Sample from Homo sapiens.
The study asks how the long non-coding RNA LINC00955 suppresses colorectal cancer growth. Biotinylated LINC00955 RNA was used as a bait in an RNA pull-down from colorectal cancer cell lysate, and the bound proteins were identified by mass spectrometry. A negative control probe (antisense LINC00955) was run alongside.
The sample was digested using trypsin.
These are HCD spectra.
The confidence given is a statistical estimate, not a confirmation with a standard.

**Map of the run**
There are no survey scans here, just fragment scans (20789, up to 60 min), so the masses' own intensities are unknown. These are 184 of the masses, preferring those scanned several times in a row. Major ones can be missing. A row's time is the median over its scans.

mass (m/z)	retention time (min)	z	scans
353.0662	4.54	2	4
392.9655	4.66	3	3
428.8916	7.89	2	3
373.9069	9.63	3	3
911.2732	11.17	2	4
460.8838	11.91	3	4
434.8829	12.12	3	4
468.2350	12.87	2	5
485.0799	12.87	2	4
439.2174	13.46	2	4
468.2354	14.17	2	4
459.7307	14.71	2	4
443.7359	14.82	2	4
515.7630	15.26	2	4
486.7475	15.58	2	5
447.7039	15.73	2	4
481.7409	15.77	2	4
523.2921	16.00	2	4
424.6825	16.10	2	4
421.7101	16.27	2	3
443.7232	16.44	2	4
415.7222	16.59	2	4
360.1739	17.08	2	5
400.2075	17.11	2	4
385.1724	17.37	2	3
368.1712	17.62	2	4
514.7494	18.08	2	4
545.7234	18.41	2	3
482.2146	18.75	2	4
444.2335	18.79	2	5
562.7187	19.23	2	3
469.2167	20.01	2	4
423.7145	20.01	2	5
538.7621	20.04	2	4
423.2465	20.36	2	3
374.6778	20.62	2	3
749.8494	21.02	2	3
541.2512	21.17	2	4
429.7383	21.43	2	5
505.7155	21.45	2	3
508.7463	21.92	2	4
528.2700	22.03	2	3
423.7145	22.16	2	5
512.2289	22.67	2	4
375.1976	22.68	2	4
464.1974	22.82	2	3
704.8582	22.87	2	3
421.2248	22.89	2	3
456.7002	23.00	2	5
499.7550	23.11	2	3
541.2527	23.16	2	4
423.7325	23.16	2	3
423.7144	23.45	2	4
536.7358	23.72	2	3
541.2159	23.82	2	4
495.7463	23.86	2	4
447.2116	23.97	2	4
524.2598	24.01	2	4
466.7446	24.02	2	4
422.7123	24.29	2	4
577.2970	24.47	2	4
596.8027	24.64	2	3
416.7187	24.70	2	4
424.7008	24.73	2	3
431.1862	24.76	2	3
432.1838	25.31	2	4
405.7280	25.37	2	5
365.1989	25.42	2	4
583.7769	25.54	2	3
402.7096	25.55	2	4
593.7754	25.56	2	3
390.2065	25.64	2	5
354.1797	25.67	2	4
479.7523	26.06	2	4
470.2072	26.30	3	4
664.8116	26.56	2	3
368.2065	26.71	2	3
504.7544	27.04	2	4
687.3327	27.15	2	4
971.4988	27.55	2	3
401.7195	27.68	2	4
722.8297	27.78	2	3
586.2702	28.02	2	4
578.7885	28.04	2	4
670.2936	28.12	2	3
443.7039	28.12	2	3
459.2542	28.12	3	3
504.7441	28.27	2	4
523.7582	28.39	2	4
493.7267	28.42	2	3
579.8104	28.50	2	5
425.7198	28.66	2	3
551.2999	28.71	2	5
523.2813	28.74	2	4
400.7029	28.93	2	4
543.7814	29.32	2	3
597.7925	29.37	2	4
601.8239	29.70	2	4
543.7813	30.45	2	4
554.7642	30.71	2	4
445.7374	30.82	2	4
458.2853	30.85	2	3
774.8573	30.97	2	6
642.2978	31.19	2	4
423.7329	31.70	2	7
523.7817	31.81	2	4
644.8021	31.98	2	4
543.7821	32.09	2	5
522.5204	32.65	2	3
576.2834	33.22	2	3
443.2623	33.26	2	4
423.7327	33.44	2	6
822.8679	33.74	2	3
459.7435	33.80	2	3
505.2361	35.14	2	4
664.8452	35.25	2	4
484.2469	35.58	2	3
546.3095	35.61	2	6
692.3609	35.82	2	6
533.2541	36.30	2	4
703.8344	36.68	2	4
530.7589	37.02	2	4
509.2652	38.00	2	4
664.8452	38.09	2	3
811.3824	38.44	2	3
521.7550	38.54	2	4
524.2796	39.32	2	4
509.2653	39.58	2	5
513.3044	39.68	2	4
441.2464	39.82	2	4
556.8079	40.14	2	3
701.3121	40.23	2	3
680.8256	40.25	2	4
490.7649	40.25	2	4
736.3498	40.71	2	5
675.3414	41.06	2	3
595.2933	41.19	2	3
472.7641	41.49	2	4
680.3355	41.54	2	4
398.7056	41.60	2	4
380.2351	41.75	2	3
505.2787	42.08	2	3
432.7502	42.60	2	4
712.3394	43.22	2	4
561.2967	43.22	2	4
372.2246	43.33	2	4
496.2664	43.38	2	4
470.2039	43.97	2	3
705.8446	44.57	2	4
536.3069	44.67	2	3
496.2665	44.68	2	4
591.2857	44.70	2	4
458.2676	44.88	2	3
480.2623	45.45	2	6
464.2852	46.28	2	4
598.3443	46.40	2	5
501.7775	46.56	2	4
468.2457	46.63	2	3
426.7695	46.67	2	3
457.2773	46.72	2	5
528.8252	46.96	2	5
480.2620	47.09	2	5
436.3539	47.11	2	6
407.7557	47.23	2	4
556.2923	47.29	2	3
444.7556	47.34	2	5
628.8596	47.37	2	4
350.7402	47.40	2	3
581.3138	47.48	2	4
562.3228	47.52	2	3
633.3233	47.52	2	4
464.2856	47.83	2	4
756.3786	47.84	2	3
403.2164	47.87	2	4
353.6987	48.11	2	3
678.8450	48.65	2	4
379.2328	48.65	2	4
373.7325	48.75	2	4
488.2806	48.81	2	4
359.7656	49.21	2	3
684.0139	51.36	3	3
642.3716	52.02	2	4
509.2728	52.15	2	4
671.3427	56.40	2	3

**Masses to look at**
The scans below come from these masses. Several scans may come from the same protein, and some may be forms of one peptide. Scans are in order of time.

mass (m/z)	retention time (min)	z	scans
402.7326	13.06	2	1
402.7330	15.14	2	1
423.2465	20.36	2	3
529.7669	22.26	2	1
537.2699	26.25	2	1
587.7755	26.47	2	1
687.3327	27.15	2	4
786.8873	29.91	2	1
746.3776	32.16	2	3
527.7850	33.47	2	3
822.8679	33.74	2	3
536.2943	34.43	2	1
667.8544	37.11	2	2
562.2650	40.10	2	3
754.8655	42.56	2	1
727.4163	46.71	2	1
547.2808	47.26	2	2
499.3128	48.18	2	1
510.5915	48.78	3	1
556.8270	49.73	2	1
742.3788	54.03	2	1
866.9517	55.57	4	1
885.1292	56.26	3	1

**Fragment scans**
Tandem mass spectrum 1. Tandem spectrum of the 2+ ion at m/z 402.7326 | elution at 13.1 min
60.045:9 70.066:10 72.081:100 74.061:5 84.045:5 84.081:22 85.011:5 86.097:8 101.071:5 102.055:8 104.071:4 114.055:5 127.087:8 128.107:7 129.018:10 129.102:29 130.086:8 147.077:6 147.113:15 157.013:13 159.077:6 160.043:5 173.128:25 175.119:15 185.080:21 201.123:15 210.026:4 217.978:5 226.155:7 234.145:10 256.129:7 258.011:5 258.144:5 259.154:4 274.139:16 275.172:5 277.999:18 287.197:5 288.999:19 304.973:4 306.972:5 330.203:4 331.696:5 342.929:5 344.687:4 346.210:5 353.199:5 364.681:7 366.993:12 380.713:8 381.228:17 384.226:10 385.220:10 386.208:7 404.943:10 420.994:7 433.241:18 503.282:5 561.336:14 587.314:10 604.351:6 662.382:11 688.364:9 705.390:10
Peptide candidates:
1) VTK[Carbamyl]SAQK [good, 85%]
From: Elongation factor 1-alpha 1 (EEF1A1, P68104) (or a close relative)
Labelled peaks: 60.05 imm(S), 72.08 imm(V), 74.06 imm(T), 84.05 imm(Q-NH3), 84.08 imm(K-NH3), 101.07 imm(Q), 129.10 y1-H2O, 130.09 y1-NH3, 147.11 y1, 173.13 a2, 201.12 b2, 258.14 y2-NH3, 275.17 y2, 344.69 y6-NH3 2+, 346.21 y3, 353.20 y6 2+, 433.24 y4, 587.31 y5-NH3, 688.36 y6-NH3, 705.39 y6

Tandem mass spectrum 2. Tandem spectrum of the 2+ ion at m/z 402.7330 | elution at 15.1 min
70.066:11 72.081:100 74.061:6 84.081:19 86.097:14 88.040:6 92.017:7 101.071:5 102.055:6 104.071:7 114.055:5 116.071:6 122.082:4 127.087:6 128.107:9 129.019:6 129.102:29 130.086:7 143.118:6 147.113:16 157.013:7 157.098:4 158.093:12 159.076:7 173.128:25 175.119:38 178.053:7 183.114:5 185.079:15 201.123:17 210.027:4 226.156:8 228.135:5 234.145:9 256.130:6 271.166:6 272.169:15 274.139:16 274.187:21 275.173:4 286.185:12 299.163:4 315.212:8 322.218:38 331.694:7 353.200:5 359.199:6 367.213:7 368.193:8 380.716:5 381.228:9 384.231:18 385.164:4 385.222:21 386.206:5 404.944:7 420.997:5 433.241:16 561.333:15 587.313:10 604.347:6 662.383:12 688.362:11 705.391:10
The same precursor as scan 1, but 2 min later. Shared peaks include that scan's b2, y1, y2, y4, y6 and y6 2+.
Peptide candidates:
1) VTK[Carbamyl]SAQK [good, 90%]
From: Elongation factor 1-alpha 1 (EEF1A1, P68104) (or a close relative)
Labelled peaks: 72.08 imm(V), 74.06 imm(T), 84.08 imm(K-NH3), 101.07 imm(Q), 129.10 y1-H2O, 130.09 y1-NH3, 147.11 y1, 173.13 a2, 183.11 b2-H2O, 201.12 b2, 275.17 y2, 353.20 y6 2+, 433.24 y4, 587.31 y5-NH3, 604.35 y5, 688.36 y6-NH3, 705.39 y6

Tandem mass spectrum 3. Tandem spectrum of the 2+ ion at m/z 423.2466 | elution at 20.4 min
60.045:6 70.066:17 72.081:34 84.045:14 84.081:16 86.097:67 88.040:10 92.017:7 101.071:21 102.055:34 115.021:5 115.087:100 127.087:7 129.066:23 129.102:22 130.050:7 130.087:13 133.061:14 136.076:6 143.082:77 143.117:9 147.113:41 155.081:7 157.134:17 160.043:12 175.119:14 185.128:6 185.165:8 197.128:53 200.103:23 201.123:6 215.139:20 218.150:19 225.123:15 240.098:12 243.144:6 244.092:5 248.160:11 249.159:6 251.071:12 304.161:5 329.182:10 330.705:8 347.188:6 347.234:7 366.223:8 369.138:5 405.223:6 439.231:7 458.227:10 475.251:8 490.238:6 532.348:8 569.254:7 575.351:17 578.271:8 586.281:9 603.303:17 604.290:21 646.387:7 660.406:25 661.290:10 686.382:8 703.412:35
Peptide candidates:
1) AAGAGK[Carbamyl]VTK [good, 90%]
From: Elongation factor 1-alpha 1 (EEF1A1, P68104) (or a close relative)
Labelled peaks: 72.08 imm(V), 84.08 imm(K-NH3), 115.09 a2, 129.10 y1-H2O, 130.09 y1-NH3, 143.08 b2, 147.11 y1, 200.10 b3, 248.16 y2, 575.35 y5, 646.39 y6, 686.38 y7-NH3, 703.41 y7

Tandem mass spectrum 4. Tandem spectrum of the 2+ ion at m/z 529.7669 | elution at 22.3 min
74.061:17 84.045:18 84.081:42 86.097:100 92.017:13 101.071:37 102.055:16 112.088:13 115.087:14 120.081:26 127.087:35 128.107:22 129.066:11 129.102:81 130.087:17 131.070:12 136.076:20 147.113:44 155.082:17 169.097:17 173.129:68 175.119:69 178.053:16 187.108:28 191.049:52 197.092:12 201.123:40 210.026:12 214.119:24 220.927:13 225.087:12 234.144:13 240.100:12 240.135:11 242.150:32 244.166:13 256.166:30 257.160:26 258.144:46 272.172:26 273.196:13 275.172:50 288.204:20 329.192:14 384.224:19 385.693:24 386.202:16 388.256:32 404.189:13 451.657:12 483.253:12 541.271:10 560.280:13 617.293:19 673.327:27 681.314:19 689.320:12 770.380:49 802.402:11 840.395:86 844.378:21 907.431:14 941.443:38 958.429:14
Peptide candidates:
1) VDK[Carbamyl]SAADGPR [speculative, 30%]
From: Phenylalanine--tRNA ligase alpha subunit (FARSA, Q9Y285), if the peptide is right
Labelled peaks: 112.09 imm(R-NH3), 175.12 y1, 187.11 a2, 197.09 b2-H2O, 272.17 y2, 329.19 y3, 386.20 b3, 673.33 y7, 941.44 y9-H2O

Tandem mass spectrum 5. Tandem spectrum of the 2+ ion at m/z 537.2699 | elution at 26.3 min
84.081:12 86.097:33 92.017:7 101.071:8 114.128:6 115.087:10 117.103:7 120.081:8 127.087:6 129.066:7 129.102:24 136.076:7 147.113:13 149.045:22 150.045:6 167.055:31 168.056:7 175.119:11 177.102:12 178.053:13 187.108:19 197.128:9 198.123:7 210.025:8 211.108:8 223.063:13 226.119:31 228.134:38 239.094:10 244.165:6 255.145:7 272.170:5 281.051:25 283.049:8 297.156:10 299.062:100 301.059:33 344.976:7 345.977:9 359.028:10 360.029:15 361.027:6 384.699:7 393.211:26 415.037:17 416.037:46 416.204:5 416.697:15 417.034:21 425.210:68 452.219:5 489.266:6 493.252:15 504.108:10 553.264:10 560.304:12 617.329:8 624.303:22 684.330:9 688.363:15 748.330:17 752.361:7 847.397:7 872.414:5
Peptide candidates:
1) [Gln->pyro-Glu]-QIPQATASM[Oxidation]K [firm, 99%]
From: D-3-phosphoglycerate dehydrogenase (PHGDH, O43175)
Labelled peaks: 84.08 imm(K-NH3), 86.10 imm(L/I), 101.07 imm(Q), 129.10 y1-H2O, 147.11 y1, 197.13 a2, 393.21 y8-CH4SO 2+, 416.20 y8-H2O 2+, 416.70 y8-NH3 2+, 425.21 y8 2+, 452.22 y4, 489.27 y5-CH4SO, 553.26 y5, 560.30 y6-CH4SO, 624.30 y6, 688.36 y7-CH4SO, 752.36 y7

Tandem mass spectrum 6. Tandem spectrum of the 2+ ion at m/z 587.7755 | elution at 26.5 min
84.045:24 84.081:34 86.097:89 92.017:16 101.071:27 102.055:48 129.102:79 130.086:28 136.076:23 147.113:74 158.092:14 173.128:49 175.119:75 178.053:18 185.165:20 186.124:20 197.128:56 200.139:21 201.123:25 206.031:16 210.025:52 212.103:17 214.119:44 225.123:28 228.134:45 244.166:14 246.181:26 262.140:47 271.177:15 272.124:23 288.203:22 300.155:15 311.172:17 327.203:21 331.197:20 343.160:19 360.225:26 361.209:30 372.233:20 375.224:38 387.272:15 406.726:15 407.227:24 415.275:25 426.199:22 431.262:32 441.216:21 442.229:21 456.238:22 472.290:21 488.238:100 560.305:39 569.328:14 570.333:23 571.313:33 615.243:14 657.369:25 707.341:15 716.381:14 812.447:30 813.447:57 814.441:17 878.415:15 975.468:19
Peptide candidates:
1) [Gln->pyro-Glu]-QLENM[Oxidation]EANVK [firm, 99%]
From: Cyclin-T1 (CCNT1, O60563)
Labelled peaks: 84.05 a1, 84.08 imm(K-NH3), 86.10 imm(L/I), 101.07 imm(Q), 102.06 imm(E), 129.10 y1-H2O, 130.09 y1-NH3, 147.11 y1, 197.13 a2, 225.12 b2, 246.18 y2, 360.23 y3, 431.26 y4, 560.31 y5, 615.24 b5, 707.34 y6

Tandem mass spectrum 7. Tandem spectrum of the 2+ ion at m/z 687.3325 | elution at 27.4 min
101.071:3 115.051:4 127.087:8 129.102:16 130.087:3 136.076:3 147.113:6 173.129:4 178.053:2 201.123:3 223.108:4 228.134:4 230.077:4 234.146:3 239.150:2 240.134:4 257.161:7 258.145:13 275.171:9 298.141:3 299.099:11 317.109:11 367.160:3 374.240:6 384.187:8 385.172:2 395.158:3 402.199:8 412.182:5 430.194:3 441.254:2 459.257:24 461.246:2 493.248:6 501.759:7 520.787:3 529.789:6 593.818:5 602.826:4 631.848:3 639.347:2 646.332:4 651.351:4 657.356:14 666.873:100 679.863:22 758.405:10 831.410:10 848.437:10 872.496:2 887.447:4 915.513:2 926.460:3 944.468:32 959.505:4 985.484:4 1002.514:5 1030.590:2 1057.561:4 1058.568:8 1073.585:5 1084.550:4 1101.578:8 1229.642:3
Peptide candidates:
1) GGDSIGETPTPGASK [firm, 99%]
From: Splicing factor 3B subunit 1 (SF3B1, O75533)
Labelled peaks: 115.05 b2, 129.10 y1-H2O, 130.09 y1-NH3, 147.11 y1, 230.08 b3, 234.15 y2, 240.13 SIG-H2O internal, 258.15 SIG internal, 299.10 b4-H2O, 317.11 b4, 385.17 GETP internal, 402.20 a5, 412.18 b5-H2O, 430.19 b5, 459.26 y5, 639.35 y7-H2O, 657.36 y7, 758.41 y8, 887.45 y9, 926.46 y10-H2O, 944.47 y10, 1057.56 y11

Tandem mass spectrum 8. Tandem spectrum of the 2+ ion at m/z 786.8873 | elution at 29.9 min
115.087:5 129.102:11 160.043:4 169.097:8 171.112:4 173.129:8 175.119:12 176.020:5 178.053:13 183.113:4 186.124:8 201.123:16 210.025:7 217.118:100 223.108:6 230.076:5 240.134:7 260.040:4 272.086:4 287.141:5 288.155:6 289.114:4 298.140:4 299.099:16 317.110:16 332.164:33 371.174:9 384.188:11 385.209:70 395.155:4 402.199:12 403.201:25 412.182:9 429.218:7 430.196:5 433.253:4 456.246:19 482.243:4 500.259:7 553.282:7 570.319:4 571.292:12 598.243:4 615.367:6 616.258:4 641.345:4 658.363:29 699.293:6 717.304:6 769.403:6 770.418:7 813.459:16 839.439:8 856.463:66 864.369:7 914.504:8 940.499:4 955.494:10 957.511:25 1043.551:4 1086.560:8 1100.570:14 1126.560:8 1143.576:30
Relative to scan 7, the neutral mass is about 199.11 Da heavier. Shared peaks include that scan's b3, b4 and b5. Moved by the same mass: that scan's y2 to 433.25 (y3 here), y5 to 658.36 (y6 here), y7 to 856.46 (y8 here), y8 to 957.51 (y9 here), y9 to 1086.56 (y10 here).
Peptide candidates:
1) GGDSIGETPTPGASK[Carbamyl]R [good, 90%]
From: Splicing factor 3B subunit 1 (SF3B1, O75533)
Labelled peaks: 175.12 y1, 230.08 b3, 289.11 a4, 299.10 b4-H2O, 317.11 b4, 402.20 a5, 412.18 b5-H2O, 430.20 b5, 433.25 y3, 598.24 b7-H2O, 616.26 b7, 658.36 y6, 699.29 b8-H2O, 717.30 b8, 839.44 y8-NH3, 856.46 y8, 957.51 y9, 1086.56 y10, 1143.58 y11

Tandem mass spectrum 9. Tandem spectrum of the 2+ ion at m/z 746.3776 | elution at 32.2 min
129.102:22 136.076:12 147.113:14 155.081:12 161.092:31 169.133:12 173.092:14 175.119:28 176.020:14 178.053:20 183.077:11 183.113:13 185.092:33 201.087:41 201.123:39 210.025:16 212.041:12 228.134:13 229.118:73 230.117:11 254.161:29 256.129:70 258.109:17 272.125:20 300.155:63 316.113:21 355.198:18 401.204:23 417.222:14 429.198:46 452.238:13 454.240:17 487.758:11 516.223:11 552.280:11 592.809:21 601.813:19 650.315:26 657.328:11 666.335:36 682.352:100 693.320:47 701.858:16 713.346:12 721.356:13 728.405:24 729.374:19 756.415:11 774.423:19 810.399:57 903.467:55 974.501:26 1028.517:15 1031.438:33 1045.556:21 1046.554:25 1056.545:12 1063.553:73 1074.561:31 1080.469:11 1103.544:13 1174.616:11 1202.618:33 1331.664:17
Peptide candidates:
1) LDAEPRPPPTQEAA [firm, 99%]
From: Phenylalanine--tRNA ligase alpha subunit (FARSA, Q9Y285)
Labelled peaks: 161.09 y2, 173.09 AE-CO internal, 183.08 AE-H2O internal, 201.09 AE internal, 201.12 a2, 229.12 b2, 254.16 PR internal, 258.11 QE internal, 272.13 y3-H2O, 300.16 b3, 316.11 DAE internal, 401.20 a4, 429.20 b4, 454.24 AEPR internal, 592.81 b11-H2O 2+, 601.81 b11 2+, 650.32 PPPTQE internal, 657.33 b12-H2O 2+, 666.34 b12 2+, 682.35 b6, 701.86 b13 2+, 713.35 y7, 810.40 y8, 1056.55 b10-H2O, 1063.55 y10, 1074.56 b10, 1174.62 a11, 1202.62 b11, 1331.66 b12

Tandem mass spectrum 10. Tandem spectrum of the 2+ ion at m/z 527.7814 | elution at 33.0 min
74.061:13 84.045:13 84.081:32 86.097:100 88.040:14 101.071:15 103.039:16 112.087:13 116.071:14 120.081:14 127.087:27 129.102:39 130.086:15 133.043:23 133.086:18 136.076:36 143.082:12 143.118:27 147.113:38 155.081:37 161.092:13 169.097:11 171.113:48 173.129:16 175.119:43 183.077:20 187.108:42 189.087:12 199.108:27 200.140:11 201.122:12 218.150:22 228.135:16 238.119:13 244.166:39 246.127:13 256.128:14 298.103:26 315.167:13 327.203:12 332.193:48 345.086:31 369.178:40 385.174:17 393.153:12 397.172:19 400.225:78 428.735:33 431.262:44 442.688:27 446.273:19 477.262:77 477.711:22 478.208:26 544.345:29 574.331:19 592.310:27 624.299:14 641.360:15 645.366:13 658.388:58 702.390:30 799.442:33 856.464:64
Peptide candidates:
1) [Gln->pyro-Glu]-QADVNLVNAK [firm, 99%]
From: D-3-phosphoglycerate dehydrogenase (PHGDH, O43175)
Labelled peaks: 84.05 a1, 84.08 imm(K-NH3), 86.10 imm(L/I), 88.04 imm(D), 101.07 imm(Q), 129.10 y1-H2O, 130.09 y1-NH3, 147.11 y1, 155.08 a2, 183.08 b2, 200.14 y2-H2O, 201.12 y2-NH3, 218.15 y2, 298.10 b3, 315.17 y3-NH3, 327.20 VNL internal, 332.19 y3, 369.18 a4, 397.17 b4, 431.26 y4, 544.35 y5, 624.30 b6, 641.36 y6-NH3, 658.39 y6
Looks chimeric with: TPGPGAQSALR [z=2] - 175.12 y1, 199.11 b2, 256.13 b3, 446.27 y4, 574.33 y5, 645.37 y6, 702.39 y7, 799.44 y8, 856.46 y9

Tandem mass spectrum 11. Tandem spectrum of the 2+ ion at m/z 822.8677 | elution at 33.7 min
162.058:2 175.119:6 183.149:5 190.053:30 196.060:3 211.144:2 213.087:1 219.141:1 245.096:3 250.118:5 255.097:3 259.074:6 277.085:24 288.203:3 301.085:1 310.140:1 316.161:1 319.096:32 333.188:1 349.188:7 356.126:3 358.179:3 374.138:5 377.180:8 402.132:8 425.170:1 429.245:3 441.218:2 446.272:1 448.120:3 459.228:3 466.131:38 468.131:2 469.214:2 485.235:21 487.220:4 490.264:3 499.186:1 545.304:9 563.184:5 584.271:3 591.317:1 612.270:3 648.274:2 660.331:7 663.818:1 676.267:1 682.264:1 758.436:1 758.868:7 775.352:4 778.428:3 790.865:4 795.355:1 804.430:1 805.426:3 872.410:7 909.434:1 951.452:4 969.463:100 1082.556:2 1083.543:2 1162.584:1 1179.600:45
Peptide candidates:
1) [Acetyl]-M[Oxidation]EM[Oxidation]PLPPDDQELR [firm, 99%]
From: Calcium homeostasis endoplasmic reticulum protein (CHERP, Q8IWX8)
Labelled peaks: 162.06 a1, 175.12 y1, 183.15 PL-CO internal, 190.05 b1, 211.14 PL internal, 213.09 PD internal, 245.10 M[Oxidation]P internal, 255.10 b2-CH4SO, 259.07 EM[Oxidation]-H2O internal, 277.09 EM[Oxidation] internal, 288.20 y2, 301.09 b2-H2O, 310.14 PPD internal, 319.10 b2, 356.13 EM[Oxidation]P-H2O internal, 358.18 M[Oxidation]PL internal, 374.14 EM[Oxidation]P internal, 402.13 b3-CH4SO, 425.17 PPDD internal, 448.12 b3-H2O, 466.13 b3, 485.24 y8 2+, 487.22 EM[Oxidation]PL internal, 499.19 b4-CH4SO, 545.30 y4, 563.18 b4, 612.27 b5-CH4SO, 648.27 a5, 660.33 y5, 663.82 y11 2+, 676.27 b5, 682.26 PPDDQE internal, 775.35 y6, 790.87 prec-CH4SO 2+, 872.41 y7, 951.45 y8-H2O, 969.46 y8, 1082.56 y9, 1179.60 y10

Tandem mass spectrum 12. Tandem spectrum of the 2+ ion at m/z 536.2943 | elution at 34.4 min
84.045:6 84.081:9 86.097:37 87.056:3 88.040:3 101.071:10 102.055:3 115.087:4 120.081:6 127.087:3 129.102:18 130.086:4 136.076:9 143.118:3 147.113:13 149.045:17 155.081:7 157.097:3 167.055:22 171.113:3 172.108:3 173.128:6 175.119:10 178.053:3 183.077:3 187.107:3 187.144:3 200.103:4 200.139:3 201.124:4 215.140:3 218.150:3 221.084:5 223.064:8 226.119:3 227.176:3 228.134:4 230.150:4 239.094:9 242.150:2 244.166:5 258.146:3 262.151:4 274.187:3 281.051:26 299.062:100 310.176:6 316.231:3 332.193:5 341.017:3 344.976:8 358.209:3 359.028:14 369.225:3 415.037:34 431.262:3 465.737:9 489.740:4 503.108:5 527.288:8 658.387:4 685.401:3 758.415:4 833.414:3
Compared with scan 10, this peptide measures about 17.03 Da heavier. The peaks in common include scan 10's y1, y2, y3, y4 and y6. Moved by the same mass: scan 10's b2 to 200.10.
Peptide candidates:
1) QADVNLVNAK [firm, 99%]
From: D-3-phosphoglycerate dehydrogenase (PHGDH, O43175)
Labelled peaks: 84.05 imm(Q-NH3), 84.08 imm(K-NH3), 86.10 imm(L/I), 87.06 imm(N), 88.04 imm(D), 101.07 a1, 129.10 y1-H2O, 130.09 y1-NH3, 147.11 y1, 172.11 a2, 183.08 b2-NH3, 200.10 b2, 200.14 y2-H2O, 201.12 y2-NH3, 218.15 y2, 332.19 y3, 431.26 y4, 527.29 prec-H2O 2+, 658.39 y6

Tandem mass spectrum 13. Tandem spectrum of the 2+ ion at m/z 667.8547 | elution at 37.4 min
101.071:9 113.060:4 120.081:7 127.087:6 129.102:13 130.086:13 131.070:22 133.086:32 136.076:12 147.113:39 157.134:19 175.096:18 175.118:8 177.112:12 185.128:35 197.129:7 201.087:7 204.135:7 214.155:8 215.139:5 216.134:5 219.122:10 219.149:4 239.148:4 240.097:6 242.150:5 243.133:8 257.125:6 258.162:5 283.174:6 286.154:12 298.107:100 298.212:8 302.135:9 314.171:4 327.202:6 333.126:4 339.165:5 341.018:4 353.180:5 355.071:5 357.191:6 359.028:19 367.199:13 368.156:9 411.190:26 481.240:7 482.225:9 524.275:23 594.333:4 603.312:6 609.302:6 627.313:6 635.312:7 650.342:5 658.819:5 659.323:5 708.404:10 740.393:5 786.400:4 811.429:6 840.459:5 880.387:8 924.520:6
Peptide candidates:
1) LALEQQQLIC[Trioxidation]K [good, 90%]
From: Calcium homeostasis endoplasmic reticulum protein (CHERP, Q8IWX8)
Labelled peaks: 101.07 imm(Q), 129.10 y1-H2O, 130.09 y1-NH3, 147.11 y1, 157.13 a2, 185.13 b2, 298.11 y2, 298.21 b3, 314.17 ALE internal, 411.19 y3, 524.28 y4, 635.31 y5-NH3, 811.43 b7, 924.52 b8

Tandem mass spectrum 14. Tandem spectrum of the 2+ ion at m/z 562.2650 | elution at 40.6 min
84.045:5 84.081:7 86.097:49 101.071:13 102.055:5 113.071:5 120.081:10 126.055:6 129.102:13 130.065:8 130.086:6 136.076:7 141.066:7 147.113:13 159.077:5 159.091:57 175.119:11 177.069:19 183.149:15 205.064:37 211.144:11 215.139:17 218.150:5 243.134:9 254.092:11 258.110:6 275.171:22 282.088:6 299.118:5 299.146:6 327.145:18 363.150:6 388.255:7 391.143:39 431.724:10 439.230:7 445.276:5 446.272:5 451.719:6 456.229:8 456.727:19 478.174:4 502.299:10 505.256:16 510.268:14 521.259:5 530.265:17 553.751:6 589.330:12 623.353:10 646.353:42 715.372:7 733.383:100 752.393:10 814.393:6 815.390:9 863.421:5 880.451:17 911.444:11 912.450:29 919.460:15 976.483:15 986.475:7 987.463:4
Peptide candidates:
1) M[Oxidation]GWSGSGGLGAK [firm, 99%]
From: Calcium homeostasis endoplasmic reticulum protein (CHERP, Q8IWX8)
Labelled peaks: 84.08 imm(K-NH3), 86.10 imm(L/I), 129.10 y1-H2O, 130.09 y1-NH3, 141.07 b2-CH4SO, 147.11 y1, 159.09 imm(W), 177.07 a2, 205.06 b2, 218.15 y2, 275.17 y3, 327.15 b3-CH4SO, 363.15 a3, 388.26 y4, 391.14 b3, 445.28 y5, 451.72 y10-NH3 2+, 478.17 b4, 502.30 y6, 530.27 prec-CH4SO 2+, 553.75 prec-NH3 2+, 589.33 y7, 646.35 y8, 715.37 y9-H2O, 733.38 y9, 919.46 y10, 976.48 y11

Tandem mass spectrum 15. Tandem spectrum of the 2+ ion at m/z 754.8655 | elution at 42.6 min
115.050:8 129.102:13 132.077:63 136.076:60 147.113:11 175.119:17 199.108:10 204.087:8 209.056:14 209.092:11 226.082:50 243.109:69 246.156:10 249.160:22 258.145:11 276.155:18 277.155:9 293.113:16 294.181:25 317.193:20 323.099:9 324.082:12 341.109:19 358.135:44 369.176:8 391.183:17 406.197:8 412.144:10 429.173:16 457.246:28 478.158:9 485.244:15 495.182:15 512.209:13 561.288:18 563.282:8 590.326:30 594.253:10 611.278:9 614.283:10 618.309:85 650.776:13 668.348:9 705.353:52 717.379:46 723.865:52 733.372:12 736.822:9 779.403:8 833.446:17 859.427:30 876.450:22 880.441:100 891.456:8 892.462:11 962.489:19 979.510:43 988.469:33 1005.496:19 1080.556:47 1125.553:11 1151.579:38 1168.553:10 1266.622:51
Peptide candidates:
1) NQDATVYVGGLDEK [firm, 99%]
From: Splicing factor 3B subunit 4 (SF3B4, Q15427)
Labelled peaks: 115.05 GG internal, 129.10 y1-H2O, 136.08 imm(Y), 147.11 y1, 226.08 b2-NH3, 243.11 b2, 258.15 y2-H2O, 276.16 y2, 341.11 b3-NH3, 358.14 b3, 391.18 y3, 412.14 b4-NH3, 429.17 b4, 512.21 b5-H2O, 561.29 y5, 611.28 b6-H2O, 618.31 y6, 717.38 y7, 880.44 y8, 962.49 y9-NH3, 979.51 y9, 1080.56 y10, 1266.62 y12

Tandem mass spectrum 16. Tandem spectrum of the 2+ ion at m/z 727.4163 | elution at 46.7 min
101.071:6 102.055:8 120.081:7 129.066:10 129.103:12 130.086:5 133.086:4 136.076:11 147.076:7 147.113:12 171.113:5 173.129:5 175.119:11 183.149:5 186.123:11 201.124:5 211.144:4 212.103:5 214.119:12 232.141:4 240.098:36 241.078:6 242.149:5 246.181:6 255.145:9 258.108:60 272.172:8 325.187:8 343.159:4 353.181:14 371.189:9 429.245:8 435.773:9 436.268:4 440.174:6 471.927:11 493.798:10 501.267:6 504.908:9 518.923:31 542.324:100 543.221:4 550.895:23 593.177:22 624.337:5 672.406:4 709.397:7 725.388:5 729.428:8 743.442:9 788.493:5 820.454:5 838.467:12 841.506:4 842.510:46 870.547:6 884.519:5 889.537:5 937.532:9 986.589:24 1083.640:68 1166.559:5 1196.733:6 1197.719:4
Peptide candidates:
1) EQLPPTTVQTIVK [firm, 99%]
From: Kinesin-like protein KIF1C (KIF1C, O43896)
Labelled peaks: 101.07 imm(Q), 102.06 a1, 129.10 y1-H2O, 130.09 y1-NH3, 147.11 y1, 173.13 TV-CO internal, 183.15 LP-CO internal, 201.12 TV internal, 211.14 LP internal, 240.10 b2-H2O, 242.15 QL internal, 246.18 y2, 258.11 b2, 353.18 b3-H2O, 371.19 b3, 436.27 y8-H2O 2+, 493.80 y9 2+, 542.32 y10 2+, 624.34 PPTTVQ internal, 788.49 y7, 889.54 y8, 986.59 y9, 1083.64 y10, 1196.73 y11

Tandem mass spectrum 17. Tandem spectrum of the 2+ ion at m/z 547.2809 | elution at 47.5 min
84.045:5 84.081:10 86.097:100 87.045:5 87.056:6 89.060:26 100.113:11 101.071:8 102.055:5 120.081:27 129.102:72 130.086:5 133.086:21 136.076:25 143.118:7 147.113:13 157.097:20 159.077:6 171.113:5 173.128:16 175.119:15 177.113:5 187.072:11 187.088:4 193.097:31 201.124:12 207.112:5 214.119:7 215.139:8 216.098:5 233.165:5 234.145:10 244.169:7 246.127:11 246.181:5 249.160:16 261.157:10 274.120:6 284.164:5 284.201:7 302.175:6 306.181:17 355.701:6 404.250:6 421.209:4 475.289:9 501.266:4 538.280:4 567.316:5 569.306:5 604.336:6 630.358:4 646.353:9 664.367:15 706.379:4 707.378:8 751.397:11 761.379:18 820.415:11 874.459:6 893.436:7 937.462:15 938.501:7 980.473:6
Peptide candidates:
1) LSGEAFDINK [firm, 99%]
From: Gem-associated protein 5 (GEMIN5, Q8TEQ6)
Labelled peaks: 84.05 imm(E-H2O), 84.08 imm(K-NH3), 86.10 imm(L/I), 87.06 imm(N), 102.06 imm(E), 120.08 imm(F), 129.10 y1-H2O, 130.09 y1-NH3, 147.11 y1, 173.13 a2, 201.12 b2, 261.16 y2, 538.28 prec-H2O 2+, 707.38 y6, 893.44 y8, 980.47 y9

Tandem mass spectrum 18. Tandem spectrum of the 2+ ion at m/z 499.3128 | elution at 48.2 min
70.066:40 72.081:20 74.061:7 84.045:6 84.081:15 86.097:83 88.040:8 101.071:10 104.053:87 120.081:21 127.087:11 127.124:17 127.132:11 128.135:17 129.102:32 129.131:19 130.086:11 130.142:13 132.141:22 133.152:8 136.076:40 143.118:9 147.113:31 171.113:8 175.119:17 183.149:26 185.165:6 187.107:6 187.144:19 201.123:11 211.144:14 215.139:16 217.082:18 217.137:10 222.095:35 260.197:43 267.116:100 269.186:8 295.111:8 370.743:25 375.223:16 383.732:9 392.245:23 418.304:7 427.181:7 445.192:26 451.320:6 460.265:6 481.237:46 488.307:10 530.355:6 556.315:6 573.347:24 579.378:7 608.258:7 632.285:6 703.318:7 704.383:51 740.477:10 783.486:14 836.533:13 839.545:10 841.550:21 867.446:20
Peptide candidates:
1) LTPILK[Carbamyl]NR [tentative, 50%]
From: Splicing factor 3B subunit 1 (SF3B1, O75533), if the peptide is right
Labelled peaks: 70.07 imm(P), 74.06 imm(T), 86.10 imm(L/I), 175.12 y1, 187.14 a2, 215.14 b2, 383.73 y6-NH3 2+, 392.25 y6 2+, 460.27 y3, 556.32 y4-NH3, 573.35 y4, 783.49 y6

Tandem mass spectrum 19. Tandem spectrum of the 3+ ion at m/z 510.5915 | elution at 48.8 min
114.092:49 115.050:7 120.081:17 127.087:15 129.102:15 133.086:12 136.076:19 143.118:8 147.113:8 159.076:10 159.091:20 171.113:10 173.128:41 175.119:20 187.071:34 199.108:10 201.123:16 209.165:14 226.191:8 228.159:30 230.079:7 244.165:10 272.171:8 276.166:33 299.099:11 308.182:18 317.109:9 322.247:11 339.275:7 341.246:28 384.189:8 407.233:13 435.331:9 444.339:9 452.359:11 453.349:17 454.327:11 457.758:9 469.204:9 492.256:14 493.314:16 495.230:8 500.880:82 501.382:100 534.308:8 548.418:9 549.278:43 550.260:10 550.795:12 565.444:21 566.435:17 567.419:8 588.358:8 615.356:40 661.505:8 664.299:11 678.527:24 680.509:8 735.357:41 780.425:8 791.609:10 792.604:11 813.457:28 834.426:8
Relative to scan 8, this peptide measures about 43.01 Da lighter. Recurring here: that scan's b3, b4 and y1. Shifted by that mass: scan 8's y6 to 615.36, y8 to 813.46.
Peptide candidates:
1) GGDSIGETPTPGASKR [firm, 99%]
From: Splicing factor 3B subunit 1 (SF3B1, O75533)
Labelled peaks: 115.05 b2, 175.12 y1, 230.08 b3, 299.10 b4-H2O, 308.18 y6 2+, 317.11 b4, 407.23 y8 2+, 457.76 y9 2+, 469.20 b6-H2O, 550.80 y11 2+, 615.36 y6, 813.46 y8

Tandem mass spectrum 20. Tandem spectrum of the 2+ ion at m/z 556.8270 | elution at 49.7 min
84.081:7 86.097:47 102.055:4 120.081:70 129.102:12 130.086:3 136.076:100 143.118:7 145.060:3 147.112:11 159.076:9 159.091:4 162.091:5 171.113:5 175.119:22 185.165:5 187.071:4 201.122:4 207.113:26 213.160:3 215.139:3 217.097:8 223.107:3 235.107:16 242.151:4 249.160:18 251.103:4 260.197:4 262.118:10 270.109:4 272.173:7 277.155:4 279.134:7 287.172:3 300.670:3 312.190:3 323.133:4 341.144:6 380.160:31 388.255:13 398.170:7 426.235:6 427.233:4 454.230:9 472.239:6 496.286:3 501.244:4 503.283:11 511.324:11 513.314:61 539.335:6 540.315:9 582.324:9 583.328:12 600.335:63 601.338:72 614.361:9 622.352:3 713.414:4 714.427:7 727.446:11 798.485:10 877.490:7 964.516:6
Peptide candidates:
1) GSGLALTLQPR [firm, 99%]
From: Muellerian-inhibiting factor (AMH, P03971)
Labelled peaks: 86.10 imm(L/I), 145.06 b2, 175.12 y1, 242.15 GLA internal, 272.17 y2, 496.29 y4-NH3, 513.31 y4, 582.32 b7-H2O, 600.34 b7, 614.36 y5, 713.41 b8, 727.45 y6, 798.49 y7

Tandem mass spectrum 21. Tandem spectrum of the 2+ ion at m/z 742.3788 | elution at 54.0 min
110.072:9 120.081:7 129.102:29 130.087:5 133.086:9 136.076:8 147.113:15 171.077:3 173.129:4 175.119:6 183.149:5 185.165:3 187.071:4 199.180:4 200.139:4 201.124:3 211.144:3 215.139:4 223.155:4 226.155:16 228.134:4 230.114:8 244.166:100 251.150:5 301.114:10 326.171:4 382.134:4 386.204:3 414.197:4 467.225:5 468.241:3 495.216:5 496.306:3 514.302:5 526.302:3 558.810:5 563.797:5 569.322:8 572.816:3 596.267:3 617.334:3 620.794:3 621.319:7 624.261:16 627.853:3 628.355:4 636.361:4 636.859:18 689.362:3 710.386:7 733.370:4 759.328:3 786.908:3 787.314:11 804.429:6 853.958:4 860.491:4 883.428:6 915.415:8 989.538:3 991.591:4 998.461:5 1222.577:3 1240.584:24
Peptide candidates:
1) LEDHEYKPLDPK [firm, 99%]
From: Calcium homeostasis endoplasmic reticulum protein (CHERP, Q8IWX8)
Labelled peaks: 110.07 imm(H), 129.10 y1-H2O, 130.09 y1-NH3, 136.08 imm(Y), 147.11 y1, 183.15 PL-CO internal, 211.14 PL internal, 215.14 a2, 226.16 y2-H2O, 244.17 y2, 326.17 PLD internal, 382.13 EDH internal, 467.23 a4, 495.22 b4, 563.80 y9 2+, 569.32 y5, 596.27 a5, 620.79 b10 2+, 621.32 y10 2+, 624.26 b5, 733.37 prec-H2O 2+, 759.33 a6, 787.31 b6, 860.49 y7, 915.42 b7, 989.54 y8, 1222.58 b10-H2O, 1240.58 b10

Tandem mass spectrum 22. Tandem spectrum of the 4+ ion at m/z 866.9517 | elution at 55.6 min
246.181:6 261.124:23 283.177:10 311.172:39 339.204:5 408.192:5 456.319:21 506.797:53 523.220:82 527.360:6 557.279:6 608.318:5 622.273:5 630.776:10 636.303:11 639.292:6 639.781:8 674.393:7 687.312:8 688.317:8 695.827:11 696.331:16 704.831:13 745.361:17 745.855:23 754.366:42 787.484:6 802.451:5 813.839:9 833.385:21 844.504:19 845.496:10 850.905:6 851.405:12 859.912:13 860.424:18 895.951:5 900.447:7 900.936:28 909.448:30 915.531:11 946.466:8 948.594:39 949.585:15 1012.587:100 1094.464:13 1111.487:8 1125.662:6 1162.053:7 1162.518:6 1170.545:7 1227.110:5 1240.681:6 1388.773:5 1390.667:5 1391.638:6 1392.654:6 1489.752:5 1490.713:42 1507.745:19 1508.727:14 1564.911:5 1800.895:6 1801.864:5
Peptide candidates:
1) QGPPHINHDDPSLVPNVPYFDLPAGLM[Oxidation]APLVK [good, 90%]
From: Calcium homeostasis endoplasmic reticulum protein (CHERP, Q8IWX8)
Labelled peaks: 246.18 y2, 261.12 PY internal, 311.17 VPN internal, 339.20 LPAG internal, 408.19 PYF internal, 456.32 y4, 506.80 y10 2+, 523.22 PYFD internal, 527.36 y5, 557.28 PAGLM[Oxidation]A internal, 636.30 PYFDL internal, 639.29 b12-H2O 2+, 639.78 b12-NH3 2+, 674.39 y6, 695.83 b13-H2O 2+, 696.33 b13-NH3 2+, 704.83 b13 2+, 745.36 b14-H2O 2+, 745.86 b14-NH3 2+, 754.37 b14 2+, 787.48 y7, 844.50 y8, 850.91 b16-H2O 2+, 851.41 b16-NH3 2+, 859.91 b16 2+, 900.45 b17-H2O 2+, 900.94 b17-NH3 2+, 909.45 b17 2+, 915.53 y9, 948.59 y10-CH4SO, 1012.59 y10, 1094.46 b10-NH3, 1111.49 b10, 1125.66 y11, 1162.05 b21-NH3 2+, 1170.55 b21 2+, 1227.11 b22 2+, 1240.68 y12, 1390.67 b13-H2O, 1391.64 b13-NH3, 1490.71 b14-NH3, 1507.75 b14, 1800.90 b17-NH3

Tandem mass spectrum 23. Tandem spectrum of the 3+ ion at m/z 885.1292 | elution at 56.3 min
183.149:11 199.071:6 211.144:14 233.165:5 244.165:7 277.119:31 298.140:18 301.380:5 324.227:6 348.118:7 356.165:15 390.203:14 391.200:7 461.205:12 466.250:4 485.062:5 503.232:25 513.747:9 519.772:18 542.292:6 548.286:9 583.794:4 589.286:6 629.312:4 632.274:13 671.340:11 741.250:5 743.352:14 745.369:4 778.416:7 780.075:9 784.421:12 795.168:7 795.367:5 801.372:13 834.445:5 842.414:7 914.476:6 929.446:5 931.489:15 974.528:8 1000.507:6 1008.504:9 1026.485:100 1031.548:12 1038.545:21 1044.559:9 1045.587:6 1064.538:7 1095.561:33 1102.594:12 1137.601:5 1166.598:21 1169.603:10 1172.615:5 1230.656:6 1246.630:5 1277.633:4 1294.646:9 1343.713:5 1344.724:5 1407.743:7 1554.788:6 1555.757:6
Peptide candidates:
1) VSEPLLW[Dioxidation]ELFLQAGPVVNTHM[Oxidation]PK [good, 85%]
From: Splicing factor 3B subunit 4 (SF3B4, Q15427)
Labelled peaks: 244.17 y2, 298.14 b3-H2O, 324.23 PLL internal, 390.20 ELF internal, 391.20 y3, 461.21 LW[Dioxidation]E internal, 519.77 y9 2+, 542.29 PLLW[Dioxidation] internal, 548.29 y10 2+, 583.79 y11 2+, 629.31 y5, 671.34 PLLW[Dioxidation]E internal, 743.35 y6, 778.42 y7-CH4SO, 780.08 y20 3+, 784.42 PLLW[Dioxidation]EL internal, 834.45 y15 2+, 842.41 y7, 1038.55 y9, 1064.54 y18 2+, 1095.56 y10, 1102.59 y11-CH4SO, 1166.60 y11, 1169.60 y20 2+, 1230.66 y12-CH4SO, 1246.63 b10, 1277.63 y22 2+, 1294.65 y12, 1407.74 y13, 1554.79 y14

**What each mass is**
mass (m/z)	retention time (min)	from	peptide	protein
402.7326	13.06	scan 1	VTK[Carbamyl]SAQK	EEF1A1 (or a close relative)
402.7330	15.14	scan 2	VTK[Carbamyl]SAQK	EEF1A1 (or a close relative)
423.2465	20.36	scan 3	AAGAGK[Carbamyl]VTK	EEF1A1 (or a close relative)
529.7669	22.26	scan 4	VDK[Carbamyl]SAADGPR (only a guess)	FARSA, if the peptide is right
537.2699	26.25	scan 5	[Gln->pyro-Glu]-QIPQATASM[Oxidation]K	PHGDH
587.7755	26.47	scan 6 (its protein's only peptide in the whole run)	[Gln->pyro-Glu]-QLENM[Oxidation]EANVK	CCNT1 (rests on one peptide)
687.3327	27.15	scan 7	GGDSIGETPTPGASK	SF3B1
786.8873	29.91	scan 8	GGDSIGETPTPGASK[Carbamyl]R	SF3B1
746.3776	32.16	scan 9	LDAEPRPPPTQEAA	FARSA
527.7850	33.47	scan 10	[Gln->pyro-Glu]-QADVNLVNAK	PHGDH
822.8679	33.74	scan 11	[Acetyl]-M[Oxidation]EM[Oxidation]PLPPDDQELR	CHERP
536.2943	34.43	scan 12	QADVNLVNAK	PHGDH
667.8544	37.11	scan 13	LALEQQQLIC[Trioxidation]K	CHERP
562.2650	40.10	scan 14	M[Oxidation]GWSGSGGLGAK	CHERP
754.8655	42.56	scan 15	NQDATVYVGGLDEK	SF3B4
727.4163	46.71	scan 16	EQLPPTTVQTIVK	KIF1C
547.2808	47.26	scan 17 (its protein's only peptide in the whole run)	LSGEAFDINK	GEMIN5 (rests on one peptide)
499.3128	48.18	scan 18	LTPILK[Carbamyl]NR (only a guess)	SF3B1, if the peptide is right
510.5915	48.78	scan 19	GGDSIGETPTPGASKR	SF3B1
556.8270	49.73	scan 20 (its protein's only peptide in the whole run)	GSGLALTLQPR	AMH (rests on one peptide)
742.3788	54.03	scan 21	LEDHEYKPLDPK	CHERP
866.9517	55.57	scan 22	QGPPHINHDDPSLVPNVPYFDLPAGLM[Oxidation]APLVK	CHERP
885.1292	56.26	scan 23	VSEPLLW[Dioxidation]ELFLQAGPVVNTHM[Oxidation]PK	SF3B4

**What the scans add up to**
- Scans 1, 2 and 3: 2 peptides of Elongation factor 1-alpha 1 (EEF1A1, P68104). These scans cover residues 445-457 of its 462 residues. Each could also come from a close relative.
- Scans 5, 10 and 12: 2 peptides of D-3-phosphoglycerate dehydrogenase (PHGDH, O43175). These scans cover residues 120-129 and 385-394 of its 533 residues.
- Scans 7, 8 and 19: 2 peptides of Splicing factor 3B subunit 1 (SF3B1, O75533). These scans cover residues 319-334 of its 1304 residues. Scan 18 may belong here too.
- Scans 11, 13, 14, 21 and 22: 5 peptides of Calcium homeostasis endoplasmic reticulum protein (CHERP, Q8IWX8). These scans cover residues 1-13, 60-70, 629-672 and 852-863 of its 916 residues.
- Scans 15 and 23: 2 peptides of Splicing factor 3B subunit 4 (SF3B4, Q15427). These scans cover residues 10-46 of its 424 residues.